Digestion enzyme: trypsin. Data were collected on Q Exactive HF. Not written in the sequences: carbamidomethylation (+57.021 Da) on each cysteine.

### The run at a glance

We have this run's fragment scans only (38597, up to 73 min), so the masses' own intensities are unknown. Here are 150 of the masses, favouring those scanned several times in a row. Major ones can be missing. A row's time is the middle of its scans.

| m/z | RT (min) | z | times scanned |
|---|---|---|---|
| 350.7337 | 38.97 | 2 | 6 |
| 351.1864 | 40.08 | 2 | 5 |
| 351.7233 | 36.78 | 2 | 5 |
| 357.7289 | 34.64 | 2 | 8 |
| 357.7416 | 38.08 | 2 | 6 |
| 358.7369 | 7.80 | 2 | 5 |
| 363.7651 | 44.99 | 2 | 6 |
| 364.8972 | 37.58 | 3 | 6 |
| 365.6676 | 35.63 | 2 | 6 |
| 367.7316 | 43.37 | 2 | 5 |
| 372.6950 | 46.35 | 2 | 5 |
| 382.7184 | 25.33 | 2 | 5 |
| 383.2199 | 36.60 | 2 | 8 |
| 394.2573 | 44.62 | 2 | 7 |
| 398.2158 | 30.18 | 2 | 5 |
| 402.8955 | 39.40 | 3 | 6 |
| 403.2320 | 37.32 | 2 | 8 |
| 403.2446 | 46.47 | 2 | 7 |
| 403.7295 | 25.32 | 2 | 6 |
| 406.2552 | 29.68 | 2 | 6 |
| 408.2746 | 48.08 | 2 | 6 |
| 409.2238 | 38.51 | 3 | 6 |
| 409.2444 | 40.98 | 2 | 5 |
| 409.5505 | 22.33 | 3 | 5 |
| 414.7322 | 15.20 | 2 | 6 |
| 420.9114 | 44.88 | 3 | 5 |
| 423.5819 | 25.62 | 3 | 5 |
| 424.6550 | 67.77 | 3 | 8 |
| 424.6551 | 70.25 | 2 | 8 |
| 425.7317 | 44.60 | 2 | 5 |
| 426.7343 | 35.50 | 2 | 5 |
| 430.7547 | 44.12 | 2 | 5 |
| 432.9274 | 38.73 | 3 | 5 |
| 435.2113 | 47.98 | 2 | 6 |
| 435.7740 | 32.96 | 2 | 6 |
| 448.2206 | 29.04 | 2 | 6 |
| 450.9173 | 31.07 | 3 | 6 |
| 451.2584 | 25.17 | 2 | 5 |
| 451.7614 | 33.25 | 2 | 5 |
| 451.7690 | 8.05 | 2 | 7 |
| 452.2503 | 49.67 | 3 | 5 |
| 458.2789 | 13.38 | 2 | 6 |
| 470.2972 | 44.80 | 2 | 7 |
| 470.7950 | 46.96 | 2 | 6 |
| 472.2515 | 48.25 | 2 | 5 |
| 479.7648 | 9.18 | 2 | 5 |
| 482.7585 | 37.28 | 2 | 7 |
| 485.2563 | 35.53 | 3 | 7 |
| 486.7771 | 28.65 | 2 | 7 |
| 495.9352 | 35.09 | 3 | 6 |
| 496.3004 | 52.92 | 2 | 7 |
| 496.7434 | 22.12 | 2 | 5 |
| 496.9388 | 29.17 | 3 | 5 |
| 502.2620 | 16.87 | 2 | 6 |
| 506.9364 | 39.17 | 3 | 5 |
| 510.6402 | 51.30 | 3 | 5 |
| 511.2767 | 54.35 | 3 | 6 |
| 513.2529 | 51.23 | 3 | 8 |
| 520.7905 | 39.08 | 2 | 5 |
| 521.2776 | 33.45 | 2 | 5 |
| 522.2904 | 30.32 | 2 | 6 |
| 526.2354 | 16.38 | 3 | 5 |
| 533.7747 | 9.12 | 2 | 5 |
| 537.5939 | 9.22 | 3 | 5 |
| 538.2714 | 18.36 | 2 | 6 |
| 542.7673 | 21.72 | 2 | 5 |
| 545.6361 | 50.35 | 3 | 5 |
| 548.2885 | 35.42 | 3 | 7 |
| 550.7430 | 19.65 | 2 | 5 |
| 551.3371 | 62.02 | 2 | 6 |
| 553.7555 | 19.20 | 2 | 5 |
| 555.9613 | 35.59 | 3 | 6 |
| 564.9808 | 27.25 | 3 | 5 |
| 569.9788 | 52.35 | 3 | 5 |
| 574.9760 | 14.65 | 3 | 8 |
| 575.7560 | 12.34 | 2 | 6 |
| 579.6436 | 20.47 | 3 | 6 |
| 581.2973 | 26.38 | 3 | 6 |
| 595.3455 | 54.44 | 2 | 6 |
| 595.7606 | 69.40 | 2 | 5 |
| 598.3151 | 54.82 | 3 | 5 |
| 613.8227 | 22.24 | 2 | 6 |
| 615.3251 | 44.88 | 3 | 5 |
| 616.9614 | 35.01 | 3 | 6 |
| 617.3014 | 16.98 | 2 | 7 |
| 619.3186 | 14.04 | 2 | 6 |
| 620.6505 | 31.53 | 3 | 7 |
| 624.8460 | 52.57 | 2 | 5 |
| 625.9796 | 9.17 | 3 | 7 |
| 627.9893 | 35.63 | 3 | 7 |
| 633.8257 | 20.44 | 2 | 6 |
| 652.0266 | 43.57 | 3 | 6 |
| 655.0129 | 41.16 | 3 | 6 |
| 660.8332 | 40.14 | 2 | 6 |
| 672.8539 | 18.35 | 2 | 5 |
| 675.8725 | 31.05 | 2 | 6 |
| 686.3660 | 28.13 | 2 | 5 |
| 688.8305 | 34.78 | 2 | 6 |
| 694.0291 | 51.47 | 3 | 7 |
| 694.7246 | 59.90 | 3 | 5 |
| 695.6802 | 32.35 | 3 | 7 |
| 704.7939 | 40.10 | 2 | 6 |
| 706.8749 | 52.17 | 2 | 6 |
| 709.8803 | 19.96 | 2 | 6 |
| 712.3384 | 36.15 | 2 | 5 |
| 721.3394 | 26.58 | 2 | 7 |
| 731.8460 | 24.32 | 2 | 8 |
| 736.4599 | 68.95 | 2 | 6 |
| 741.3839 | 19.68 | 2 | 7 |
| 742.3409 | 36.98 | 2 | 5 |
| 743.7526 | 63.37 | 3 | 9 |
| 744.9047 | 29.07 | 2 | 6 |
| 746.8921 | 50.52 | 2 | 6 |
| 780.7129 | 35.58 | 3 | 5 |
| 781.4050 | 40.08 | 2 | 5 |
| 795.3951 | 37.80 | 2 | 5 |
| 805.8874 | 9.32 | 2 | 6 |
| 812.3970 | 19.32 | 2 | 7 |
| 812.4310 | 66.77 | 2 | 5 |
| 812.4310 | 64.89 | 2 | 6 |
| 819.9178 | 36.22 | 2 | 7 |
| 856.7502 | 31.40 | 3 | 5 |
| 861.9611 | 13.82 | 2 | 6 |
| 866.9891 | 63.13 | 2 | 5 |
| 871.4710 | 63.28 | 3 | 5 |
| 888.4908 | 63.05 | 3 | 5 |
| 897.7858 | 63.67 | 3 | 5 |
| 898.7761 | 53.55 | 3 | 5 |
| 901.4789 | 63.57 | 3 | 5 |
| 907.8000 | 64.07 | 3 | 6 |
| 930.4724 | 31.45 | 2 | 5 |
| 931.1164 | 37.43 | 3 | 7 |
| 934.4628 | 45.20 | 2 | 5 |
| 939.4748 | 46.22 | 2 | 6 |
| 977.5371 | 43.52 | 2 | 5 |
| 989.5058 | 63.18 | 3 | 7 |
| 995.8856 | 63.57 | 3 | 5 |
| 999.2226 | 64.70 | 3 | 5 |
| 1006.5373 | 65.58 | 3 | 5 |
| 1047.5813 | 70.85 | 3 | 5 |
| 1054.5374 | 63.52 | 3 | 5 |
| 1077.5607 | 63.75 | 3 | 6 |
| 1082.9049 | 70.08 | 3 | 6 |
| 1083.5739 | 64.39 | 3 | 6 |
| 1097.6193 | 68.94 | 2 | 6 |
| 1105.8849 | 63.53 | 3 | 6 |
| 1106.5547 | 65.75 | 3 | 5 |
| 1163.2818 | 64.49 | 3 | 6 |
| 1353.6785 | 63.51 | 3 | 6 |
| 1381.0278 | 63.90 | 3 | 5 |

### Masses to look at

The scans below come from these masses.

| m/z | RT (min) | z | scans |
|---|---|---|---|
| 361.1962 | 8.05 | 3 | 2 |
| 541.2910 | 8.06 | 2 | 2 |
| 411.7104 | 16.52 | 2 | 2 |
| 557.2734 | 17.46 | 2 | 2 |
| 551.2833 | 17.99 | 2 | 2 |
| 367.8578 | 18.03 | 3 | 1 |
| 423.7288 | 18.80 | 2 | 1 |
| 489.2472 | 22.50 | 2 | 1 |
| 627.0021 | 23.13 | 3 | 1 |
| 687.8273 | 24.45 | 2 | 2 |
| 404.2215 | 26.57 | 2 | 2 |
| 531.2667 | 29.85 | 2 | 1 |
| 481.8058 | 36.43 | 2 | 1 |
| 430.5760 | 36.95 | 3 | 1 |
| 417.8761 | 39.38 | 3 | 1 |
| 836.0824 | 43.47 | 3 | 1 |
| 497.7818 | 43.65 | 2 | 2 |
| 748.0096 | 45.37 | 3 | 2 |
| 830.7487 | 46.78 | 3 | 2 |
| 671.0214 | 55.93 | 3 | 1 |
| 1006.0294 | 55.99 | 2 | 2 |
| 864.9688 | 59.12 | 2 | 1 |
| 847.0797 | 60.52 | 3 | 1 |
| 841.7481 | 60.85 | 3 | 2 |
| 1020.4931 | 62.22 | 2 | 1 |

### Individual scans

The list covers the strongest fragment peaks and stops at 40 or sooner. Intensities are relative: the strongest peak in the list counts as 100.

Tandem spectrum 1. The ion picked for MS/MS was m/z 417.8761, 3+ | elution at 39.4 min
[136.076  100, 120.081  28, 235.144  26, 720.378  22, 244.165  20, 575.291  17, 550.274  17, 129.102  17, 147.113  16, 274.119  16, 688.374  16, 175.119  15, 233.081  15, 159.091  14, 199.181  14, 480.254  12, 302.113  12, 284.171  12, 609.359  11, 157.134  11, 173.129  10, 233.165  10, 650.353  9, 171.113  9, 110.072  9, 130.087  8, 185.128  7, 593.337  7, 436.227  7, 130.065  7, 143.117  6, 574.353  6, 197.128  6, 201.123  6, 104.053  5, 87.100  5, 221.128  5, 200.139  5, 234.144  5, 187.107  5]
Assignment: YVDWLYQHK
ID confidence: 0.99
Assigned peaks:
[136.076  100 imm. Y, 120.081  28 ?, 235.144  26 a(2), 720.378  22 ?, 244.165  20 ?, 575.291  17 y(4), 550.274  17 ?, 129.102  17 y(1)-18, 147.113  16 y(1), 274.119  16 ?, 688.374  16 y(5), 175.119  15 ?, 233.081  15 ?, 159.091  14 imm. W, 199.181  14 ?, 480.254  12 ?, 302.113  12 ?, 284.171  12 y(2), 609.359  11 ?, 157.134  11 ?, 173.129  10 ?, 233.165  10 ?, 650.353  9 ?, 171.113  9 ?, 110.072  9 imm. H, 130.087  8 y(1)-17, 185.128  7 ?, 593.337  7 ?, 436.227  7 ?, 130.065  7 ?, 143.117  6 ?, 574.353  6 ?, 197.128  6 ?, 201.123  6 ?, 104.053  5 ?, 87.100  5 ?, 221.128  5 ?, 200.139  5 ?, 234.144  5 ?, 187.107  5 ?]

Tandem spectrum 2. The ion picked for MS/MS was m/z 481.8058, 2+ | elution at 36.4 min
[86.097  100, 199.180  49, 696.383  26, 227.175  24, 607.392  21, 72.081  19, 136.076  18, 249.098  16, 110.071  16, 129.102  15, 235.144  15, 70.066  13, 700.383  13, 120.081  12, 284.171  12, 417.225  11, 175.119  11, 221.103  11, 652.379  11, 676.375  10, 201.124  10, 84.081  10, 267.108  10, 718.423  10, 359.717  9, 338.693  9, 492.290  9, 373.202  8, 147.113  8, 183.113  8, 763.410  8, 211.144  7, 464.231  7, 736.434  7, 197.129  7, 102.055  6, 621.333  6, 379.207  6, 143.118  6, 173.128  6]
Assignment: ILEPLLHK
ID confidence: 0.95
Assigned peaks:
[86.097  100 imm. L/I, 199.180  49 a(2), 696.383  26 ?, 227.175  24 b(2), 607.392  21 y(5), 72.081  19 ?, 136.076  18 ?, 249.098  16 ?, 110.071  16 imm. H, 129.102  15 y(1)-18, 235.144  15 ?, 70.066  13 imm. P, 700.383  13 ?, 120.081  12 ?, 284.171  12 y(2), 417.225  11 ?, 175.119  11 ?, 221.103  11 ?, 652.379  11 ?, 676.375  10 ?, 201.124  10 ?, 84.081  10 imm. K-17, 267.108  10 ?, 718.423  10 y(6)-18, 359.717  9 y(6)-18^2, 338.693  9 ?, 492.290  9 ?, 373.202  8 ?, 147.113  8 y(1), 183.113  8 ?, 763.410  8 ?, 211.144  7 internal-PL, 464.231  7 ?, 736.434  7 y(6), 197.129  7 ?, 102.055  6 imm. E, 621.333  6 ?, 379.207  6 ?, 143.118  6 ?, 173.128  6 ?]

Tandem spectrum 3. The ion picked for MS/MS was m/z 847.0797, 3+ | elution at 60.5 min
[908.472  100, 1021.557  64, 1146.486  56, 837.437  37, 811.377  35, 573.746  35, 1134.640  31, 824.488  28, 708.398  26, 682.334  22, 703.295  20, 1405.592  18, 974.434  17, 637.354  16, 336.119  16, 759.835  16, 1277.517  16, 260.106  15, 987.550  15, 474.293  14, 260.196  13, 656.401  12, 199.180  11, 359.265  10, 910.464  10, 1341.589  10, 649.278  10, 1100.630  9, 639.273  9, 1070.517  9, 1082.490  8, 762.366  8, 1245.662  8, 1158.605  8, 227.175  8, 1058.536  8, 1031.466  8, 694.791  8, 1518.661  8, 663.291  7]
Assignment: M(ox)IHNGIEYGDMQLIAEAYDVLK
ID confidence: 0.99
Assigned peaks:
[908.472  100 y(8), 1021.557  64 y(9), 1146.486  56 b(10), 837.437  37 y(7), 811.377  35 b(7), 573.746  35 b(10)^2, 1134.640  31 y(10), 824.488  28 ?, 708.398  26 y(6), 682.334  22 b(6), 703.295  20 b(12)^2, 1405.592  18 b(12), 974.434  17 b(8), 637.354  16 y(5), 336.119  16 internal-YGD, 759.835  16 b(13)^2, 1277.517  16 b(11), 260.106  15 internal-MQ, 987.550  15 ?, 474.293  14 y(4), 260.196  13 y(2), 656.401  12 ?, 199.180  11 internal-LI-28, 359.265  10 y(3), 910.464  10 ?, 1341.589  10 b(12)-64, 649.278  10 ?, 1100.630  9 ?, 639.273  9 b(11)^2, 1070.517  9 ?, 1082.490  8 b(10)-64, 762.366  8 ?, 1245.662  8 y(11)-17, 1158.605  8 ?, 227.175  8 internal-LI, 1058.536  8 ?, 1031.466  8 b(9), 694.791  8 b(12)-17^2, 1518.661  8 b(13), 663.291  7 ?]

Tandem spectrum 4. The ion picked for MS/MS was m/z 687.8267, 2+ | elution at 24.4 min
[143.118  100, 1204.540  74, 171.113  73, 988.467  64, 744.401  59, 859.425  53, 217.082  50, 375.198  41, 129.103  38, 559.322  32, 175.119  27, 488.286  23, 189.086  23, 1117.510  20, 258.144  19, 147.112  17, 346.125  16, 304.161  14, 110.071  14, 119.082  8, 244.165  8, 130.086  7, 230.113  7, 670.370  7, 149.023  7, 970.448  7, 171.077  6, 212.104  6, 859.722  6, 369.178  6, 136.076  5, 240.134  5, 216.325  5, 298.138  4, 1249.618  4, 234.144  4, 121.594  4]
Assignment: no reliable match

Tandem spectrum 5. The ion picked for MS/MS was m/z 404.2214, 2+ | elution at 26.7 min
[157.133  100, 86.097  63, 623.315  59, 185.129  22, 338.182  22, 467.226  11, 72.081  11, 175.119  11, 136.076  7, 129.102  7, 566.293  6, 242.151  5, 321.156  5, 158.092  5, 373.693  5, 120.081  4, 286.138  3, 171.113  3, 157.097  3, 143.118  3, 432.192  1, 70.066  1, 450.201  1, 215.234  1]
Assignment: no peptide assigned

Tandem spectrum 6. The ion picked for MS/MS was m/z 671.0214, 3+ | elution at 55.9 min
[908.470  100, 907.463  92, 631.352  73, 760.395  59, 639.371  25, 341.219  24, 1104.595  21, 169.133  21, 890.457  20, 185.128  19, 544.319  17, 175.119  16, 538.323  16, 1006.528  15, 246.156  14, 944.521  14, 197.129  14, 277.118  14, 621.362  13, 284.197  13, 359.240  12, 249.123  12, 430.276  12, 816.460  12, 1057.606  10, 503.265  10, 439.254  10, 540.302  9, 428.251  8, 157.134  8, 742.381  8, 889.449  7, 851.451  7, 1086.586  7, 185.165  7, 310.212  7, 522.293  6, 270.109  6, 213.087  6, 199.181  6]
Assignment: VPVLETPDGPVFESNAIAR
ID confidence: 0.98
Assigned peaks:
[908.470  100 b(9), 907.463  92 y(8), 631.352  73 y(6), 760.395  59 y(7), 639.371  25 b(6), 341.219  24 ?, 1104.595  21 b(11), 169.133  21 a(2), 890.457  20 b(9)-18, 185.128  19 internal-AI, 544.319  17 y(5), 175.119  16 y(1), 538.323  16 b(5), 1006.528  15 y(9), 246.156  14 y(2), 944.521  14 ?, 197.129  14 b(2), 277.118  14 internal-FE, 621.362  13 b(6)-18, 284.197  13 ?, 359.240  12 y(3), 249.123  12 internal-FE-28, 430.276  12 y(4), 816.460  12 ?, 1057.606  10 ?, 503.265  10 ?, 439.254  10 internal-PVLE, 540.302  9 internal-PVLET, 428.251  8 ?, 157.134  8 internal-AI-28, 742.381  8 y(7)-18, 889.449  7 y(8)-18, 851.451  7 b(8), 1086.586  7 b(11)-18, 185.165  7 ?, 310.212  7 internal-PVL, 522.293  6 ?, 270.109  6 internal-PDG, 213.087  6 internal-PD, 199.181  6 ?]

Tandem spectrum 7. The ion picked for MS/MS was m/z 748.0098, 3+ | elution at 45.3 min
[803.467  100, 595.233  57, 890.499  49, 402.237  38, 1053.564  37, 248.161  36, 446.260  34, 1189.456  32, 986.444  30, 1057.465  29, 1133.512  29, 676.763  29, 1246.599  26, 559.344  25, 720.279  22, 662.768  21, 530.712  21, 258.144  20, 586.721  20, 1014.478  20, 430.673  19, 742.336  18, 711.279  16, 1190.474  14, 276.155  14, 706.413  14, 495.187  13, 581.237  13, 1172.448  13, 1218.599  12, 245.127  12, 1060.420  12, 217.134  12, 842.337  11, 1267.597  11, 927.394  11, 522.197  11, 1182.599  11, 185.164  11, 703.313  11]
Assignment: KDDDRDDEAEYSPFLGIEK
ID confidence: 0.50
Also possible: KDDDRDDEAEYSPFLGLEK (confidence 0.50)
These differ only by I and L, which have the same mass.
Assigned peaks for the first candidate:
[803.467  100 y(7), 595.233  57 b(10)^2, 890.499  49 y(8), 402.237  38 y(7)^2, 1053.564  37 y(9), 248.161  36 ?, 446.260  34 y(4), 1189.456  32 b(10), 986.444  30 ?, 1057.465  29 y(18)^2, 1133.512  29 ?, 676.763  29 b(11)^2, 1246.599  26 ?, 559.344  25 y(5), 720.279  22 b(12)^2, 662.768  21 ?, 530.712  21 b(9)^2, 258.144  20 y(2)-18, 586.721  20 b(10)-17^2, 1014.478  20 ?, 430.673  19 b(7)^2, 742.336  18 prec-17^3, 711.279  16 b(12)-18^2, 1190.474  14 ?, 276.155  14 y(2), 706.413  14 y(6), 495.187  13 b(8)^2, 581.237  13 ?, 1172.448  13 b(10)-17, 1218.599  12 ?, 245.127  12 internal-PF, 1060.420  12 b(9), 217.134  12 internal-PF-28, 842.337  11 b(14)^2, 1267.597  11 ?, 927.394  11 b(16)^2, 522.197  11 b(9)-17^2, 1182.599  11 y(10), 185.164  11 ?, 703.313  11 ?]

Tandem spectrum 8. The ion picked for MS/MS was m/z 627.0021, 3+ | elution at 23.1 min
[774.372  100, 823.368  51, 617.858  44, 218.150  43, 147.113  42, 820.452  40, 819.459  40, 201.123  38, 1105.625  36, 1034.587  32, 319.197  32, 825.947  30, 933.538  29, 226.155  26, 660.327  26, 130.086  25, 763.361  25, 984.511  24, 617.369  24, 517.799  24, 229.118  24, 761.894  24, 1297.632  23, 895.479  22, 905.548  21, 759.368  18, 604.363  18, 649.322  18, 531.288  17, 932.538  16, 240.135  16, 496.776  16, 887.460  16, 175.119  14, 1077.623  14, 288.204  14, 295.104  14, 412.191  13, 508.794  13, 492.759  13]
Assignment: VEKPKPESPINENEIR
ID confidence: 0.99
Assigned peaks:
[774.372  100 y(6), 823.368  51 ?, 617.858  44 ?, 218.150  43 ?, 147.113  42 ?, 820.452  40 ?, 819.459  40 ?, 201.123  38 a(2), 1105.625  36 b(10), 1034.587  32 ?, 319.197  32 ?, 825.947  30 y(14)^2, 933.538  29 ?, 226.155  26 internal-KP, 660.327  26 y(5), 130.086  25 ?, 763.361  25 ?, 984.511  24 y(8), 617.369  24 ?, 517.799  24 ?, 229.118  24 b(2), 761.894  24 y(13)^2, 1297.632  23 y(11), 895.479  22 b(8), 905.548  21 ?, 759.368  18 ?, 604.363  18 ?, 649.322  18 y(11)^2, 531.288  17 y(4), 932.538  16 ?, 240.135  16 ?, 496.776  16 b(9)^2, 887.460  16 y(7), 175.119  14 y(1), 1077.623  14 a(10), 288.204  14 y(2), 295.104  14 ?, 412.191  13 ?, 508.794  13 ?, 492.759  13 y(8)^2]

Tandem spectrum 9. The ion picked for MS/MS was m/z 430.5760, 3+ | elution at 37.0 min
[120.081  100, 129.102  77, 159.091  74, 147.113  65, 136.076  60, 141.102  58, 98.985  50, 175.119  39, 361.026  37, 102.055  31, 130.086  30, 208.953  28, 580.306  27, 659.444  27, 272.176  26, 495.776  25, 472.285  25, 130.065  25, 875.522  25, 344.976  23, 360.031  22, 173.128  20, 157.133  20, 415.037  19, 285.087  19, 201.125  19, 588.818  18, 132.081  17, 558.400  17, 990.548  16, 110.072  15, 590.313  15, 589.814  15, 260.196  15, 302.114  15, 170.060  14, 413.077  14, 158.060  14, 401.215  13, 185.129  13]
Assignment: IWDSETGKLLK
ID confidence: 0.99
Assigned peaks:
[120.081  100 ?, 129.102  77 y(1)-18, 159.091  74 imm. W, 147.113  65 y(1), 136.076  60 ?, 141.102  58 ?, 98.985  50 ?, 175.119  39 ?, 361.026  37 ?, 102.055  31 imm. E, 130.086  30 y(1)-17, 208.953  28 ?, 580.306  27 y(10)-17^2, 659.444  27 y(6), 272.176  26 a(2), 495.776  25 y(9)^2, 472.285  25 ?, 130.065  25 ?, 875.522  25 y(8), 344.976  23 ?, 360.031  22 ?, 173.128  20 ?, 157.133  20 ?, 415.037  19 ?, 285.087  19 ?, 201.125  19 ?, 588.818  18 y(10)^2, 132.081  17 ?, 558.400  17 y(5), 990.548  16 y(9), 110.072  15 ?, 590.313  15 ?, 589.814  15 ?, 260.196  15 y(2), 302.114  15 ?, 170.060  14 ?, 413.077  14 ?, 158.060  14 ?, 401.215  13 ?, 185.129  13 ?]

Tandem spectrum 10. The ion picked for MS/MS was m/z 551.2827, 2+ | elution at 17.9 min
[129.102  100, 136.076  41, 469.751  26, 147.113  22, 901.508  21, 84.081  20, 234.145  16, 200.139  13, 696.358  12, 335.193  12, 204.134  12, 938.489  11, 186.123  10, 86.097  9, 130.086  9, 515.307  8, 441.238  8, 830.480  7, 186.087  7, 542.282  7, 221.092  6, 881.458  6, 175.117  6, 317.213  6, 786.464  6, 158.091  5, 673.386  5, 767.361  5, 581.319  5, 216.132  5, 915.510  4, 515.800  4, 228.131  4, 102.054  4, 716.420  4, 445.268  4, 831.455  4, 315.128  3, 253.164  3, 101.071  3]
Assignment: YGGKDFVTSK
ID confidence: 0.99
Assigned peaks:
[129.102  100 y(1)-18, 136.076  41 imm. Y, 469.751  26 y(9)^2, 147.113  22 y(1), 901.508  21 ?, 84.081  20 imm. K-17, 234.145  16 y(2), 200.139  13 ?, 696.358  12 y(6), 335.193  12 y(3), 204.134  12 ?, 938.489  11 y(9), 186.123  10 internal-GK, 86.097  9 ?, 130.086  9 y(1)-17, 515.307  8 ?, 441.238  8 y(8)^2, 830.480  7 ?, 186.087  7 ?, 542.282  7 prec-18^2, 221.092  6 b(2), 881.458  6 y(8), 175.117  6 ?, 317.213  6 ?, 786.464  6 ?, 158.091  5 ?, 673.386  5 ?, 767.361  5 b(7), 581.319  5 y(5), 216.132  5 y(2)-18, 915.510  4 ?, 515.800  4 ?, 228.131  4 ?, 102.054  4 ?, 716.420  4 ?, 445.268  4 ?, 831.455  4 ?, 315.128  3 ?, 253.164  3 ?, 101.071  3 ?]

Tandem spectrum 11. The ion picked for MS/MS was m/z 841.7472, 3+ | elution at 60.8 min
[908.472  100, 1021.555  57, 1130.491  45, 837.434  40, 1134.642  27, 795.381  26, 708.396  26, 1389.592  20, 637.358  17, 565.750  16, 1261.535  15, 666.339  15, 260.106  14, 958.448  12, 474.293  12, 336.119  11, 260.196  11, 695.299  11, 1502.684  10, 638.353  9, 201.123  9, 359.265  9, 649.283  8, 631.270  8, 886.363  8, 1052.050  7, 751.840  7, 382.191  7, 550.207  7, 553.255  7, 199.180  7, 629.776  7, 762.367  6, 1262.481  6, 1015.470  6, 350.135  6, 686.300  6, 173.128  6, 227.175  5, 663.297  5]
Compared with scan 3, this peptide measures about 16.00 Da lighter. Shared peaks include that scan's y(3), y(4), y(5), y(6), y(7), y(8), y(9) and y(10). Shifted by that mass: that scan's b(6) to 666.339, b(7) to 795.381, b(8) to 958.448, b(9) to 1015.470, b(10) to 1130.491.
Assignment: MIHNGIEYGDMQLIAEAYDVLK
ID confidence: 0.99
Assigned peaks:
[908.472  100 y(8), 1021.555  57 y(9), 1130.491  45 b(10), 837.434  40 y(7), 1134.642  27 y(10), 795.381  26 b(7), 708.396  26 y(6), 1389.592  20 b(12), 637.358  17 y(5), 565.750  16 b(10)^2, 1261.535  15 b(11), 666.339  15 b(6), 260.106  14 internal-MQ, 958.448  12 b(8), 474.293  12 y(4), 336.119  11 internal-YGD, 260.196  11 y(2), 695.299  11 b(12)^2, 1502.684  10 b(13), 638.353  9 ?, 201.123  9 ?, 359.265  9 y(3), 649.283  8 ?, 631.270  8 b(11)^2, 886.363  8 ?, 1052.050  7 ?, 751.840  7 b(13)^2, 382.191  7 b(3), 550.207  7 ?, 553.255  7 b(5), 199.180  7 internal-LI-28, 629.776  7 ?, 762.367  6 ?, 1262.481  6 ?, 1015.470  6 b(9), 350.135  6 internal-EYG, 686.300  6 b(12)-18^2, 173.128  6 ?, 227.175  5 internal-LI, 663.297  5 ?]

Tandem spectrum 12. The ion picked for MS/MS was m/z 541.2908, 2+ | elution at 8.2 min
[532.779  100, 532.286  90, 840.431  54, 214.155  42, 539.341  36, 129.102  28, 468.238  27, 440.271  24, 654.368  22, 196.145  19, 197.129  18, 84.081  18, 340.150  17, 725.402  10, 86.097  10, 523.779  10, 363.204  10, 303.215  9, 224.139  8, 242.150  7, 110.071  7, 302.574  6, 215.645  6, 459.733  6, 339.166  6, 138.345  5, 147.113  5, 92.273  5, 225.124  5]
Assignment: QLDADVHRK
ID confidence: 0.99
Assigned peaks:
[532.779  100 prec-17^2, 532.286  90 prec-18^2, 840.431  54 y(7), 214.155  42 a(2), 539.341  36 y(4), 129.102  28 y(1)-18, 468.238  27 b(8)^2, 440.271  24 y(3), 654.368  22 y(5), 196.145  19 ?, 197.129  18 ?, 84.081  18 imm. K-17, 340.150  17 b(3)-17, 725.402  10 y(6), 86.097  10 imm. L/I, 523.779  10 ?, 363.204  10 y(6)^2, 303.215  9 y(2), 224.139  8 b(2)-18, 242.150  7 b(2), 110.071  7 imm. H, 302.574  6 ?, 215.645  6 ?, 459.733  6 ?, 339.166  6 b(3)-18, 138.345  5 ?, 147.113  5 y(1), 92.273  5 ?, 225.124  5 b(2)-17]

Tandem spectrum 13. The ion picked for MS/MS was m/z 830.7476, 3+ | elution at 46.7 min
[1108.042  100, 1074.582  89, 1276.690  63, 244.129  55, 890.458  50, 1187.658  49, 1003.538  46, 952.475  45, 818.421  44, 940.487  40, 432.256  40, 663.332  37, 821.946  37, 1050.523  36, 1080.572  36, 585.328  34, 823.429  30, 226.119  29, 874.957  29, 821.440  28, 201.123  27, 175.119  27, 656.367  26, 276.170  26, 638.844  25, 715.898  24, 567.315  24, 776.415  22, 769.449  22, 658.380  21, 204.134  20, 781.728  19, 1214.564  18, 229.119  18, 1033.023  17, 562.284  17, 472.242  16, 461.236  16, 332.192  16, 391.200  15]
Assignment: FKDGYMISSGQPVKEYIDSAVR
ID confidence: 0.99
Assigned peaks:
[1108.042  100 y(20)^2, 1074.582  89 ?, 1276.690  63 y(11), 244.129  55 internal-KD, 890.458  50 ?, 1187.658  49 ?, 1003.538  46 ?, 952.475  45 y(8), 818.421  44 y(15)^2, 940.487  40 y(17)^2, 432.256  40 y(4), 663.332  37 ?, 821.946  37 ?, 1050.523  36 y(19)^2, 1080.572  36 y(9), 585.328  34 ?, 823.429  30 y(7), 226.119  29 internal-QP, 874.957  29 y(16)^2, 821.440  28 ?, 201.123  27 internal-IS, 175.119  27 y(1), 656.367  26 ?, 276.170  26 b(2), 638.844  25 y(11)^2, 715.898  24 ?, 567.315  24 ?, 776.415  22 ?, 769.449  22 ?, 658.380  21 ?, 204.134  20 ?, 781.728  19 y(21)^3, 1214.564  18 b(11), 229.119  18 internal-ID, 1033.023  17 ?, 562.284  17 ?, 472.242  16 ?, 461.236  16 ?, 332.192  16 ?, 391.200  15 b(3)]

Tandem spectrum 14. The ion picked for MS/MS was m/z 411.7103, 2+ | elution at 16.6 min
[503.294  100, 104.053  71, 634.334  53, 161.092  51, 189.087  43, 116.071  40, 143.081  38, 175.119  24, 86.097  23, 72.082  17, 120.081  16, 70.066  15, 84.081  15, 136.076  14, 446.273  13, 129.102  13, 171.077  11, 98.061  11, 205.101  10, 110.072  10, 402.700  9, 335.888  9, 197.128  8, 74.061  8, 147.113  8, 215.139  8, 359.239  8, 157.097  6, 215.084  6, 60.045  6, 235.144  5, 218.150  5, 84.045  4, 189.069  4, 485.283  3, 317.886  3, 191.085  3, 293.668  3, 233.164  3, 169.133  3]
Assignment: STMGSAIR
ID confidence: 0.90
Assigned peaks:
[503.294  100 y(5), 104.053  71 imm. M, 634.334  53 y(6), 161.092  51 a(2), 189.087  43 b(2), 116.071  40 ?, 143.081  38 ?, 175.119  24 y(1), 86.097  23 imm. L/I, 72.082  17 ?, 120.081  16 ?, 70.066  15 ?, 84.081  15 ?, 136.076  14 ?, 446.273  13 y(4), 129.102  13 ?, 171.077  11 b(2)-18, 98.061  11 ?, 205.101  10 ?, 110.072  10 ?, 402.700  9 ?, 335.888  9 ?, 197.128  8 ?, 74.061  8 imm. T, 147.113  8 ?, 215.139  8 ?, 359.239  8 y(3), 157.097  6 ?, 215.084  6 ?, 60.045  6 a(1), 235.144  5 ?, 218.150  5 ?, 84.045  4 ?, 189.069  4 internal-MG, 485.283  3 y(5)-18, 317.886  3 ?, 191.085  3 ?, 293.668  3 ?, 233.164  3 ?, 169.133  3 ?]

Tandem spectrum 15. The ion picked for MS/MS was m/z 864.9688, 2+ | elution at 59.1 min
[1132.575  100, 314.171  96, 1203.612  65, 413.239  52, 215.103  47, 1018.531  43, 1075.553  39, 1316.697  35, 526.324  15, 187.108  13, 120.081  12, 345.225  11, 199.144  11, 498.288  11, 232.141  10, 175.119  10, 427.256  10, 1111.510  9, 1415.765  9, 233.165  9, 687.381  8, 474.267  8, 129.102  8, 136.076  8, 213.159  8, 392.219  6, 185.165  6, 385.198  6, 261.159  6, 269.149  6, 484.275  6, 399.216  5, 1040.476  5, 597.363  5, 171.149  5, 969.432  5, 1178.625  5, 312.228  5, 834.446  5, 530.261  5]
Assignment: DVVVLAGGPAYNVELGR
ID confidence: 0.99
Assigned peaks:
[1132.575  100 y(11), 314.171  96 b(3), 1203.612  65 y(12), 413.239  52 b(4), 215.103  47 b(2), 1018.531  43 y(9), 1075.553  39 y(10), 1316.697  35 y(13), 526.324  15 b(5), 187.108  13 a(2), 120.081  12 ?, 345.225  11 y(3), 199.144  11 internal-VV, 498.288  11 ?, 232.141  10 y(2), 175.119  10 y(1), 427.256  10 ?, 1111.510  9 ?, 1415.765  9 y(14), 233.165  9 ?, 687.381  8 y(6), 474.267  8 y(4), 129.102  8 ?, 136.076  8 imm. Y, 213.159  8 internal-VL, 392.219  6 ?, 185.165  6 internal-VL-28, 385.198  6 ?, 261.159  6 ?, 269.149  6 ?, 484.275  6 ?, 399.216  5 ?, 1040.476  5 ?, 597.363  5 b(6), 171.149  5 internal-VV-28, 969.432  5 ?, 1178.625  5 ?, 312.228  5 internal-VVL, 834.446  5 ?, 530.261  5 ?]

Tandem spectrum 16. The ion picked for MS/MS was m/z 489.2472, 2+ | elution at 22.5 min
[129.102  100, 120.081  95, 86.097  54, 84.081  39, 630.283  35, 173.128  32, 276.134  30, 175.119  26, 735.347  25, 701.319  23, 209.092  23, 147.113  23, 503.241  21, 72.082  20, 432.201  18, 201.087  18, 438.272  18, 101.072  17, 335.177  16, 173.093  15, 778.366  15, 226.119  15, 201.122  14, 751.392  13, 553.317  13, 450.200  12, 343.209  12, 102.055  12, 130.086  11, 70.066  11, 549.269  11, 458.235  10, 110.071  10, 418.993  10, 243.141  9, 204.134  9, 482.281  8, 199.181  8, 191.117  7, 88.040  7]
Assignment: NKWVDMGK
ID confidence: 0.95
Assigned peaks:
[129.102  100 y(1)-18, 120.081  95 ?, 86.097  54 ?, 84.081  39 imm. K-17, 630.283  35 ?, 173.128  32 ?, 276.134  30 ?, 175.119  26 ?, 735.347  25 y(6), 701.319  23 ?, 209.092  23 ?, 147.113  23 y(1), 503.241  21 ?, 72.082  20 imm. V, 432.201  18 ?, 201.087  18 ?, 438.272  18 ?, 101.072  17 ?, 335.177  16 y(3), 173.093  15 ?, 778.366  15 ?, 226.119  15 b(2)-17, 201.122  14 ?, 751.392  13 ?, 553.317  13 ?, 450.200  12 y(4), 343.209  12 ?, 102.055  12 ?, 130.086  11 y(1)-17, 70.066  11 ?, 549.269  11 y(5), 458.235  10 ?, 110.071  10 ?, 418.993  10 ?, 243.141  9 b(2), 204.134  9 y(2), 482.281  8 ?, 199.181  8 ?, 191.117  7 ?, 88.040  7 imm. D]

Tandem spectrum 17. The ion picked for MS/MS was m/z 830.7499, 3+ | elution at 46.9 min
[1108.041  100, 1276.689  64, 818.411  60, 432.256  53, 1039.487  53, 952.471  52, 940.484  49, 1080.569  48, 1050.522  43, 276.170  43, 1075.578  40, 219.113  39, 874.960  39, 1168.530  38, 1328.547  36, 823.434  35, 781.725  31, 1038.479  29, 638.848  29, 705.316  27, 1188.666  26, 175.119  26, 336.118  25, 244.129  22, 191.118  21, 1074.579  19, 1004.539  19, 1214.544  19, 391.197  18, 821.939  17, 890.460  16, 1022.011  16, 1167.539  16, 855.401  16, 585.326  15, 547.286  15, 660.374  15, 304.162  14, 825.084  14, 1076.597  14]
Same precursor as scan 13 and at about the same time. Recurring here: scan 13's y(11), y(11)^2, y(15)^2, y(16)^2, y(17)^2, y(19)^2, y(20)^2 and y(21)^3.
Assignment: FKDGYMISSGQPVKEYIDSAVR
ID confidence: 0.99
Assigned peaks:
[1108.041  100 y(20)^2, 1276.689  64 y(11), 818.411  60 y(15)^2, 432.256  53 y(4), 1039.487  53 ?, 952.471  52 y(8), 940.484  49 y(17)^2, 1080.569  48 y(9), 1050.522  43 y(19)^2, 276.170  43 b(2), 1075.578  40 ?, 219.113  39 ?, 874.960  39 y(16)^2, 1168.530  38 ?, 1328.547  36 ?, 823.434  35 y(7), 781.725  31 y(21)^3, 1038.479  29 ?, 638.848  29 y(11)^2, 705.316  27 ?, 1188.666  26 ?, 175.119  26 y(1), 336.118  25 internal-DGY, 244.129  22 internal-KD, 191.118  21 ?, 1074.579  19 ?, 1004.539  19 ?, 1214.544  19 b(11), 391.197  18 b(3), 821.939  17 ?, 890.460  16 ?, 1022.011  16 y(18)^2, 1167.539  16 ?, 855.401  16 b(7), 585.326  15 ?, 547.286  15 y(5), 660.374  15 y(6), 304.162  14 ?, 825.084  14 prec-17^3, 1076.597  14 ?]

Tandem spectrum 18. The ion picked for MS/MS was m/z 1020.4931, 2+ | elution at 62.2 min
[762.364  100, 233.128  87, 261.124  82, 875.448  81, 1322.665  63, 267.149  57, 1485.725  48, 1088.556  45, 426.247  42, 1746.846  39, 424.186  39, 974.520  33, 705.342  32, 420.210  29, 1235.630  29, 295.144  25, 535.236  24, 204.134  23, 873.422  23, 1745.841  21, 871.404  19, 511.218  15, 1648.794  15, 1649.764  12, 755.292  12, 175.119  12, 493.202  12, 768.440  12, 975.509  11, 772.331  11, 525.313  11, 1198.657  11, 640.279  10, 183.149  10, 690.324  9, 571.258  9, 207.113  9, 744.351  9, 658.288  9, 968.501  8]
Assignment: FFPYYSFNVLGGLDSEGK
ID confidence: 0.99
Assigned peaks:
[762.364  100 y(8), 233.128  87 internal-PY-28, 261.124  82 internal-PY, 875.448  81 y(9), 1322.665  63 y(13), 267.149  57 a(2), 1485.725  48 y(14), 1088.556  45 y(11), 426.247  42 ?, 1746.846  39 y(16) 13C, 424.186  39 internal-PYY, 974.520  33 y(10), 705.342  32 y(7), 420.210  29 y(4), 1235.630  29 y(12), 295.144  25 b(2), 535.236  24 y(5), 204.134  23 y(2), 873.422  23 y(16)^2, 1745.841  21 y(16), 871.404  19 ?, 511.218  15 internal-PYYS, 1648.794  15 y(15), 1649.764  12 ?, 755.292  12 ?, 175.119  12 ?, 493.202  12 ?, 768.440  12 ?, 975.509  11 ?, 772.331  11 internal-PYYSFN, 525.313  11 ?, 1198.657  11 ?, 640.279  10 ?, 183.149  10 ?, 690.324  9 ?, 571.258  9 internal-FPYY, 207.113  9 ?, 744.351  9 y(8)-18, 658.288  9 internal-PYYSF, 968.501  8 ?]

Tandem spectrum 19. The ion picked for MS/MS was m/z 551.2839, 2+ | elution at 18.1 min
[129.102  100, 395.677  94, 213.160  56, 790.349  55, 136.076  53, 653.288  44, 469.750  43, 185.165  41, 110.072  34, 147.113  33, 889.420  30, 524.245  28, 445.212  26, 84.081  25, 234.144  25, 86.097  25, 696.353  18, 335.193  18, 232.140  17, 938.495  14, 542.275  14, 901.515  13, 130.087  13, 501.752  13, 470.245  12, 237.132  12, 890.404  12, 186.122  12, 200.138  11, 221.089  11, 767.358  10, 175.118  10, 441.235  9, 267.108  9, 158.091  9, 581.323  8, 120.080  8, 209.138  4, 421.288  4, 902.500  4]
The same precursor as scan 10 and at about the same time. The peaks in common include scan 10's y(1), y(2), y(3), y(5), y(6), y(8)^2, y(9) and y(9)^2.
Assignment: YGGKDFVTSK
ID confidence: 0.99
Assigned peaks:
[129.102  100 y(1)-18, 395.677  94 ?, 213.160  56 ?, 790.349  55 ?, 136.076  53 imm. Y, 653.288  44 ?, 469.750  43 y(9)^2, 185.165  41 ?, 110.072  34 ?, 147.113  33 y(1), 889.420  30 ?, 524.245  28 ?, 445.212  26 ?, 84.081  25 imm. K-17, 234.144  25 y(2), 86.097  25 ?, 696.353  18 y(6), 335.193  18 y(3), 232.140  17 ?, 938.495  14 y(9), 542.275  14 prec-18^2, 901.515  13 ?, 130.087  13 y(1)-17, 501.752  13 ?, 470.245  12 ?, 237.132  12 ?, 890.404  12 ?, 186.122  12 ?, 200.138  11 ?, 221.089  11 b(2), 767.358  10 b(7), 175.118  10 ?, 441.235  9 y(8)^2, 267.108  9 ?, 158.091  9 ?, 581.323  8 y(5), 120.080  8 imm. F, 209.138  4 ?, 421.288  4 ?, 902.500  4 ?]

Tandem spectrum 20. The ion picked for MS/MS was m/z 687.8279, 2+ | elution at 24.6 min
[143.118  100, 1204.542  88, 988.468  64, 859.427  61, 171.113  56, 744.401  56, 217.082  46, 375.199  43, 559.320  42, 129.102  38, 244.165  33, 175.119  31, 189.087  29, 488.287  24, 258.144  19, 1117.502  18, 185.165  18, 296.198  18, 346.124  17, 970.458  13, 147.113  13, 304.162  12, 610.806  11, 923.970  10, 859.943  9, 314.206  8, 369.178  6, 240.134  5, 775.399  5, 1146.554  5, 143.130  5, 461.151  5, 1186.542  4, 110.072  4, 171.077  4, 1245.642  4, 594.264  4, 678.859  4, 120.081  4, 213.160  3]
Assignment: unassigned

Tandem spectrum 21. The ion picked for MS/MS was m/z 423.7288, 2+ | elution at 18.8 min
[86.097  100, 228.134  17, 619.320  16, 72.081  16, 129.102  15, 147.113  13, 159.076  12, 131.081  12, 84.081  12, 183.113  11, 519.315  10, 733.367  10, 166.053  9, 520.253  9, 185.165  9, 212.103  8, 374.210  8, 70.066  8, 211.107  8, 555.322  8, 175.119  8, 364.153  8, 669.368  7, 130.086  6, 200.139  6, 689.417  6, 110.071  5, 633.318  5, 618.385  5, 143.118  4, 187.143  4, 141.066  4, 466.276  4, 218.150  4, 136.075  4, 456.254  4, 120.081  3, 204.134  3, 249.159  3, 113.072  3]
Assignment: LNVRPTM(ox)
ID confidence: 0.99
Assigned peaks:
[86.097  100 imm. L/I, 228.134  17 b(2), 619.320  16 y(5), 72.081  16 imm. V, 129.102  15 ?, 147.113  13 ?, 159.076  12 ?, 131.081  12 ?, 84.081  12 ?, 183.113  11 ?, 519.315  10 ?, 733.367  10 y(6), 166.053  9 y(1), 520.253  9 y(4), 185.165  9 ?, 212.103  8 ?, 374.210  8 ?, 70.066  8 imm. P, 211.107  8 b(2)-17, 555.322  8 y(5)-64, 175.119  8 ?, 364.153  8 y(3), 669.368  7 y(6)-64, 130.086  6 ?, 200.139  6 a(2), 689.417  6 ?, 110.071  5 ?, 633.318  5 ?, 618.385  5 ?, 143.118  4 ?, 187.143  4 ?, 141.066  4 ?, 466.276  4 b(4)-17, 218.150  4 ?, 136.075  4 ?, 456.254  4 y(4)-64, 120.081  3 ?, 204.134  3 ?, 249.159  3 ?, 113.072  3 ?]

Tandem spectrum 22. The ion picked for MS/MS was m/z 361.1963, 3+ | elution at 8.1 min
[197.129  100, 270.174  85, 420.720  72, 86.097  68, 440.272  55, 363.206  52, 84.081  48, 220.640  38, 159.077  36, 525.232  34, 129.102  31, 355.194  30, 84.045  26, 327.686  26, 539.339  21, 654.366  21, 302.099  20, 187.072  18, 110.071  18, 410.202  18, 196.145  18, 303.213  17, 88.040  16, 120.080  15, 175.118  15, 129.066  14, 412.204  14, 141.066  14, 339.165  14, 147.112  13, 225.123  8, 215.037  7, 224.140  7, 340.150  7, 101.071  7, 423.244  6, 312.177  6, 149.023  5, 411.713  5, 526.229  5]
The same neutral mass as scan 12, in a different charge state and at about the same time. Recurring here: that scan's y(1), y(2), y(3), y(4), y(5) and y(6)^2.
Assignment: QLDADVHRK
ID confidence: 0.99
Assigned peaks:
[197.129  100 ?, 270.174  85 y(4)^2, 420.720  72 y(7)^2, 86.097  68 imm. L/I, 440.272  55 y(3), 363.206  52 y(6)^2, 84.081  48 imm. K-17, 220.640  38 y(3)^2, 159.077  36 internal-DA-28, 525.232  34 b(5)-18, 129.102  31 y(1)-18, 355.194  30 prec-18^3, 84.045  26 imm. Q-17, 327.686  26 y(5)^2, 539.339  21 y(4), 654.366  21 y(5), 302.099  20 internal-DAD, 187.072  18 internal-DA, 110.071  18 imm. H, 410.202  18 b(4)-18, 196.145  18 ?, 303.213  17 y(2), 88.040  16 imm. D, 120.080  15 ?, 175.118  15 ?, 129.066  14 ?, 412.204  14 y(7)-17^2, 141.066  14 ?, 339.165  14 b(3)-18, 147.112  13 y(1), 225.123  8 b(2)-17, 215.037  7 ?, 224.140  7 b(2)-18, 340.150  7 b(3)-17, 101.071  7 a(1), 423.244  6 y(3)-17, 312.177  6 ?, 149.023  5 ?, 411.713  5 y(7)-18^2, 526.229  5 ?]

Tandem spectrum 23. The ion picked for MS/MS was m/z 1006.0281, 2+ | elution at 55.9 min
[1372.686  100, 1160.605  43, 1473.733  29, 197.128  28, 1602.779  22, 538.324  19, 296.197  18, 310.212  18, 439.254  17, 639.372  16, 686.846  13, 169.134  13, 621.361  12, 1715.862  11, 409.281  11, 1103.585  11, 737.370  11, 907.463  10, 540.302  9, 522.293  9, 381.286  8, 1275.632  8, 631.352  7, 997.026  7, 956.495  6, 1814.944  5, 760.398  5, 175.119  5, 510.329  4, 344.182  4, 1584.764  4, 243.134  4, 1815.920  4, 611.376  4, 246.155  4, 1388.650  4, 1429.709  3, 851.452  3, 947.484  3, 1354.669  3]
The same neutral mass as scan 6, in a different charge state and at about the same time. Recurring here: that scan's b(5), b(6), b(8), y(1), y(2), y(6), y(7) and y(8).
Assignment: VPVLETPDGPVFESNAIAR
ID confidence: 0.99
Assigned peaks:
[1372.686  100 y(13), 1160.605  43 y(11), 1473.733  29 y(14), 197.128  28 b(2), 1602.779  22 y(15), 538.324  19 b(5), 296.197  18 b(3), 310.212  18 internal-PVL, 439.254  17 internal-PVLE, 639.372  16 b(6), 686.846  13 y(13)^2, 169.134  13 a(2), 621.361  12 b(6)-18, 1715.862  11 y(16), 409.281  11 b(4), 1103.585  11 y(10), 737.370  11 y(14)^2, 907.463  10 y(8), 540.302  9 internal-PVLET, 522.293  9 ?, 381.286  8 a(4), 1275.632  8 y(12), 631.352  7 y(6), 997.026  7 prec-18^2, 956.495  6 y(18)^2, 1814.944  5 y(17), 760.398  5 y(7), 175.119  5 y(1), 510.329  4 a(5), 344.182  4 internal-LET, 1584.764  4 y(15)-18, 243.134  4 internal-LE, 1815.920  4 ?, 611.376  4 a(6), 246.155  4 y(2), 1388.650  4 ?, 1429.709  3 ?, 851.452  3 b(8), 947.484  3 y(18)-18^2, 1354.669  3 y(13)-18]

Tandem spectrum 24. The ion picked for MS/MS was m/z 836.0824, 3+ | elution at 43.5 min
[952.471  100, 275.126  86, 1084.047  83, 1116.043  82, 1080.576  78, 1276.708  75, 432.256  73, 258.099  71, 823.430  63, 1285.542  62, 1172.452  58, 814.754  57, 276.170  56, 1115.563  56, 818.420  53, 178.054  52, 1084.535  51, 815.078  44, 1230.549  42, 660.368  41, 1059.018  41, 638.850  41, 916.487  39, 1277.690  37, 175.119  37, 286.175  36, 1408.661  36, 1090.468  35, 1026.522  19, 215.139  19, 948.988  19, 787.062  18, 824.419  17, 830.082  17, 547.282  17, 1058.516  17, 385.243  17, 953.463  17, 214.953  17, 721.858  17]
Relative to scan 17, this peptide measures about 16.00 Da heavier. Recurring here: that scan's y(5), y(6), y(7), y(8), y(9), y(11), y(11)^2 and y(15)^2. Moved by the same mass, divided by the ion's charge: that scan's b(11) to 1230.549, y(19)^2 to 1058.516, y(20)^2 to 1116.043, y(21)^3 to 787.062.
Assignment: FKDGYM(ox)ISSGQPVKEYIDSAVR
ID confidence: 0.99
Assigned peaks:
[952.471  100 y(8), 275.126  86 ?, 1084.047  83 ?, 1116.043  82 y(20)^2, 1080.576  78 y(9), 1276.708  75 y(11), 432.256  73 y(4), 258.099  71 ?, 823.430  63 y(7), 1285.542  62 ?, 1172.452  58 ?, 814.754  57 prec-64^3, 276.170  56 b(2), 1115.563  56 ?, 818.420  53 y(15)^2, 178.054  52 ?, 1084.535  51 ?, 815.078  44 ?, 1230.549  42 b(11), 660.368  41 y(6), 1059.018  41 y(19)^2 13C, 638.850  41 y(11)^2, 916.487  39 ?, 1277.690  37 ?, 175.119  37 y(1), 286.175  36 ?, 1408.661  36 b(13)-18, 1090.468  35 ?, 1026.522  19 y(19)-64^2, 215.139  19 ?, 948.988  19 ?, 787.062  18 y(21)^3, 824.419  17 ?, 830.082  17 prec-18^3, 547.282  17 y(5), 1058.516  17 y(19)^2, 385.243  17 ?, 953.463  17 ?, 214.953  17 ?, 721.858  17 ?]

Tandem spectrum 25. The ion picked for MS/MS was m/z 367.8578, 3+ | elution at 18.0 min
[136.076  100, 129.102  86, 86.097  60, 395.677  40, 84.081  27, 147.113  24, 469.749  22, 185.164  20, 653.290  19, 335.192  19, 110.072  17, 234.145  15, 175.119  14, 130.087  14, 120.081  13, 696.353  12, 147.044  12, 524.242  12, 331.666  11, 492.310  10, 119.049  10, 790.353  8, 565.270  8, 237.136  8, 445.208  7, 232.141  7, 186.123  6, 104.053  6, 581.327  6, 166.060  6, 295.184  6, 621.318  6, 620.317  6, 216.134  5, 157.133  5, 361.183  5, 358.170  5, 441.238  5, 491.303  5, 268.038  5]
The same neutral mass as scan 10, at another charge and at about the same time. The peaks in common include scan 10's y(1), y(2), y(3), y(5), y(6), y(8)^2 and y(9)^2.
Assignment: YGGKDFVTSK
ID confidence: 0.99
Assigned peaks:
[136.076  100 imm. Y, 129.102  86 y(1)-18, 86.097  60 ?, 395.677  40 ?, 84.081  27 imm. K-17, 147.113  24 y(1), 469.749  22 y(9)^2, 185.164  20 ?, 653.290  19 ?, 335.192  19 y(3), 110.072  17 ?, 234.145  15 y(2), 175.119  14 ?, 130.087  14 y(1)-17, 120.081  13 imm. F, 696.353  12 y(6), 147.044  12 ?, 524.242  12 ?, 331.666  11 ?, 492.310  10 ?, 119.049  10 ?, 790.353  8 ?, 565.270  8 ?, 237.136  8 ?, 445.208  7 ?, 232.141  7 ?, 186.123  6 ?, 104.053  6 ?, 581.327  6 y(5), 166.060  6 ?, 295.184  6 ?, 621.318  6 ?, 620.317  6 ?, 216.134  5 y(2)-18, 157.133  5 ?, 361.183  5 ?, 358.170  5 internal-GGKD, 441.238  5 y(8)^2, 491.303  5 ?, 268.038  5 ?]

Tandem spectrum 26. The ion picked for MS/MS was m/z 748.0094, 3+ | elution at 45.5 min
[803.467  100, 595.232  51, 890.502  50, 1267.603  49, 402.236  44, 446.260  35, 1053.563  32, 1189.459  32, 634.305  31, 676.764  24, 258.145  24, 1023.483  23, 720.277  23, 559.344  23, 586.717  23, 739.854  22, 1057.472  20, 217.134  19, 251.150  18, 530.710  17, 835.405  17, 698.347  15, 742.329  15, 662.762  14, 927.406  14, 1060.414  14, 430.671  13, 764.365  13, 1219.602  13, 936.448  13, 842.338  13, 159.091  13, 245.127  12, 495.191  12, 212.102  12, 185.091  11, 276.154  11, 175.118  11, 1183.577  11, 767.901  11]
Assignment: KDDDRDDEAEYSPFLGIEK
ID confidence: 0.50
Also possible: KDDDRDDEAEYSPFLGLEK (confidence 0.50)
These differ only by I and L, which have the same mass.
Assigned peaks for the first candidate:
[803.467  100 y(7), 595.232  51 b(10)^2, 890.502  50 y(8), 1267.603  49 ?, 402.236  44 y(7)^2, 446.260  35 y(4), 1053.563  32 y(9), 1189.459  32 b(10), 634.305  31 ?, 676.764  24 b(11)^2, 258.145  24 y(2)-18, 1023.483  23 ?, 720.277  23 b(12)^2, 559.344  23 y(5), 586.717  23 b(10)-17^2, 739.854  22 ?, 1057.472  20 y(18)^2, 217.134  19 internal-PF-28, 251.150  18 ?, 530.710  17 b(9)^2, 835.405  17 ?, 698.347  15 ?, 742.329  15 prec-17^3, 662.762  14 ?, 927.406  14 b(16)^2, 1060.414  14 b(9), 430.671  13 b(7)^2, 764.365  13 ?, 1219.602  13 ?, 936.448  13 ?, 842.338  13 b(14)^2, 159.091  13 ?, 245.127  12 internal-PF, 495.191  12 b(8)^2, 212.102  12 ?, 185.091  11 internal-SP, 276.154  11 y(2), 175.118  11 ?, 1183.577  11 ?, 767.901  11 ?]

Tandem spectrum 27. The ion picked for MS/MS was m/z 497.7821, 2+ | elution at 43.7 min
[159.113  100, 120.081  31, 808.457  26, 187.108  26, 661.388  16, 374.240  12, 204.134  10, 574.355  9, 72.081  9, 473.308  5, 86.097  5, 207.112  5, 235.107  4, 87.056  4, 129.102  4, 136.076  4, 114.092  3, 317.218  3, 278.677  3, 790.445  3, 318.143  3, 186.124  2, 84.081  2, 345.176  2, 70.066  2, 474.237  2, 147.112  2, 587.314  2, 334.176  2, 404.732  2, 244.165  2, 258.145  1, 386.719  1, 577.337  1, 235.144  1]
Assignment: SVFSTVGIGK
ID confidence: 0.99
Assigned peaks:
[159.113  100 a(2), 120.081  31 imm. F, 808.457  26 y(8), 187.108  26 b(2), 661.388  16 y(7), 374.240  12 y(4), 204.134  10 y(2), 574.355  9 y(6), 72.081  9 imm. V, 473.308  5 y(5), 86.097  5 imm. L/I, 207.112  5 internal-FS-28, 235.107  4 internal-FS, 87.056  4 ?, 129.102  4 y(1)-18, 136.076  4 ?, 114.092  3 ?, 317.218  3 y(3), 278.677  3 y(6)-18^2, 790.445  3 y(8)-18, 318.143  3 ?, 186.124  2 y(2)-18, 84.081  2 imm. K-17, 345.176  2 internal-STVG, 70.066  2 ?, 474.237  2 ?, 147.112  2 y(1), 587.314  2 ?, 334.176  2 b(3), 404.732  2 y(8)^2, 244.165  2 ?, 258.145  1 internal-TVG, 386.719  1 ?, 577.337  1 ?, 235.144  1 ?]

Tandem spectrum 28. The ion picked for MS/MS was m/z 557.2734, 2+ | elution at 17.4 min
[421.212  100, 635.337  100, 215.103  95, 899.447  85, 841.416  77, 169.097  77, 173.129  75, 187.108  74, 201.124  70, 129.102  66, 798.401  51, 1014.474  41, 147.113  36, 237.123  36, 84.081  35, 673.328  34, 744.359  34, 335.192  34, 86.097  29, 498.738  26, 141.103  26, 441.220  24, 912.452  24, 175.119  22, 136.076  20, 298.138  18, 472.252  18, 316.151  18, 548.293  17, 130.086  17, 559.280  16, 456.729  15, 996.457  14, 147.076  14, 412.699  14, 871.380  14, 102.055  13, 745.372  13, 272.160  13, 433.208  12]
Assignment: VDTYSNVSTK
ID confidence: 0.99
Assigned peaks:
[421.212  100 ?, 635.337  100 y(6), 215.103  95 b(2), 899.447  85 y(8), 841.416  77 ?, 169.097  77 ?, 173.129  75 ?, 187.108  74 a(2), 201.124  70 ?, 129.102  66 y(1)-18, 798.401  51 y(7), 1014.474  41 y(9), 147.113  36 y(1), 237.123  36 ?, 84.081  35 imm. K-17, 673.328  34 ?, 744.359  34 ?, 335.192  34 y(3), 86.097  29 ?, 498.738  26 y(9)-18^2, 141.103  26 ?, 441.220  24 y(8)-18^2, 912.452  24 ?, 175.119  22 ?, 136.076  20 imm. Y, 298.138  18 b(3)-18, 472.252  18 ?, 316.151  18 b(3), 548.293  17 ?, 130.086  17 y(1)-17, 559.280  16 ?, 456.729  15 ?, 996.457  14 y(9)-18, 147.076  14 ?, 412.699  14 ?, 871.380  14 ?, 102.055  13 ?, 745.372  13 ?, 272.160  13 ?, 433.208  12 ?]

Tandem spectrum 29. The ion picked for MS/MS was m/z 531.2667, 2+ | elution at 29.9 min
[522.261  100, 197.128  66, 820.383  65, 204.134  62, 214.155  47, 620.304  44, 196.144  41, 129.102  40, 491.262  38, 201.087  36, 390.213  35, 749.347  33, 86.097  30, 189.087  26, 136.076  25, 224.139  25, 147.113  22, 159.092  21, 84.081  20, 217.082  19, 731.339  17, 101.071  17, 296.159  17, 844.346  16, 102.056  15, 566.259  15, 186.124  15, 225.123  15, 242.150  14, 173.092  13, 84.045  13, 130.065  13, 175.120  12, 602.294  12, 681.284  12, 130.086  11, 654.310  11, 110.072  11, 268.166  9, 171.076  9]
Assignment: QLAEETWGK
ID confidence: 0.99
Assigned peaks:
[522.261  100 prec-18^2, 197.128  66 ?, 820.383  65 y(7), 204.134  62 y(2), 214.155  47 a(2), 620.304  44 y(5), 196.144  41 ?, 129.102  40 y(1)-18, 491.262  38 y(4), 201.087  36 internal-AE, 390.213  35 y(3), 749.347  33 y(6), 86.097  30 imm. L/I, 189.087  26 ?, 136.076  25 ?, 224.139  25 b(2)-18, 147.113  22 y(1), 159.092  21 imm. W, 84.081  20 imm. K-17, 217.082  19 ?, 731.339  17 y(6)-18, 101.071  17 a(1), 296.159  17 b(3)-17, 844.346  16 ?, 102.056  15 imm. E, 566.259  15 ?, 186.124  15 y(2)-18, 225.123  15 b(2)-17, 242.150  14 b(2), 173.092  13 internal-AE-28, 84.045  13 imm. E-18, 130.065  13 ?, 175.120  12 ?, 602.294  12 y(5)-18, 681.284  12 ?, 130.086  11 y(1)-17, 654.310  11 b(6)-18, 110.072  11 ?, 268.166  9 ?, 171.076  9 ?]

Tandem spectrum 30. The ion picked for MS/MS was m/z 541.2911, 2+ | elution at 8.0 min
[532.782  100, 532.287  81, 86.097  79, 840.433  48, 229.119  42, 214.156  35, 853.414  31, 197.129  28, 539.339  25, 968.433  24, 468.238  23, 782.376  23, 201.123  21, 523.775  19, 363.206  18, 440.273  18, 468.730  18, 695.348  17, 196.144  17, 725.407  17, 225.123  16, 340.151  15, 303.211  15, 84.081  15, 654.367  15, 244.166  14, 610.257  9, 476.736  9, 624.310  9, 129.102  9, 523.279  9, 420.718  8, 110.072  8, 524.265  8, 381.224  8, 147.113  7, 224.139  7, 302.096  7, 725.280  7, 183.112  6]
Same neutral mass as scan 22, at another charge and at about the same time. The peaks in common include scan 22's y(1), y(2), y(3), y(4), y(5), y(6)^2 and y(7)^2.
Assignment: QLDADVHRK
ID confidence: 0.99
Assigned peaks:
[532.782  100 prec-17^2, 532.287  81 prec-18^2, 86.097  79 imm. L/I, 840.433  48 y(7), 229.119  42 internal-LD, 214.156  35 a(2), 853.414  31 ?, 197.129  28 ?, 539.339  25 y(4), 968.433  24 ?, 468.238  23 b(8)^2, 782.376  23 ?, 201.123  21 internal-LD-28, 523.775  19 ?, 363.206  18 y(6)^2, 440.273  18 y(3), 468.730  18 ?, 695.348  17 ?, 196.144  17 ?, 725.407  17 y(6), 225.123  16 b(2)-17, 340.151  15 b(3)-17, 303.211  15 y(2), 84.081  15 imm. K-17, 654.367  15 y(5), 244.166  14 ?, 610.257  9 ?, 476.736  9 ?, 624.310  9 ?, 129.102  9 y(1)-18, 523.279  9 ?, 420.718  8 y(7)^2, 110.072  8 imm. H, 524.265  8 ?, 381.224  8 ?, 147.113  7 y(1), 224.139  7 b(2)-18, 302.096  7 internal-DAD, 725.280  7 ?, 183.112  6 ?]

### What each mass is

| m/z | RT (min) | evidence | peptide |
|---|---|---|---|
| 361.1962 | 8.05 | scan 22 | QLDADVHRK |
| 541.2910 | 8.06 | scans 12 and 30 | QLDADVHRK |
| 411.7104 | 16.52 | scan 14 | STMGSAIR |
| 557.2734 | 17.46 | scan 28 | VDTYSNVSTK |
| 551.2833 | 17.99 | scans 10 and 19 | YGGKDFVTSK |
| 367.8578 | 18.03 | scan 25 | YGGKDFVTSK |
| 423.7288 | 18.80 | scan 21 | LNVRPTM(ox) |
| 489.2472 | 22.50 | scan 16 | NKWVDMGK |
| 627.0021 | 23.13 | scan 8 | VEKPKPESPINENEIR |
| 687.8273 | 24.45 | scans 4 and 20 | unassigned |
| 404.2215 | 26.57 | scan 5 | unassigned |
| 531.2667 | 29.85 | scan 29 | QLAEETWGK |
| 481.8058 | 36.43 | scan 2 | ILEPLLHK |
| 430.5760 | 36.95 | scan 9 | IWDSETGKLLK |
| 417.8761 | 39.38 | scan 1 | YVDWLYQHK |
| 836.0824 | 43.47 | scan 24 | FKDGYM(ox)ISSGQPVKEYIDSAVR |
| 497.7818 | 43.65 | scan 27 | SVFSTVGIGK |
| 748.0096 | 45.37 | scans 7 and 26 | KDDDRDDEAEYSPFLGIEK (I or L uncertain) |
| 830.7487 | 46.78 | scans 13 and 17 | FKDGYMISSGQPVKEYIDSAVR |
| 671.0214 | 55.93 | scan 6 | VPVLETPDGPVFESNAIAR |
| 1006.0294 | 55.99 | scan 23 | VPVLETPDGPVFESNAIAR |
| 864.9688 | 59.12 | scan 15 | DVVVLAGGPAYNVELGR |
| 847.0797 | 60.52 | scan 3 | M(ox)IHNGIEYGDMQLIAEAYDVLK |
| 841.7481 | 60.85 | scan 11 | MIHNGIEYGDMQLIAEAYDVLK |
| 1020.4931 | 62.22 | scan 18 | FFPYYSFNVLGGLDSEGK |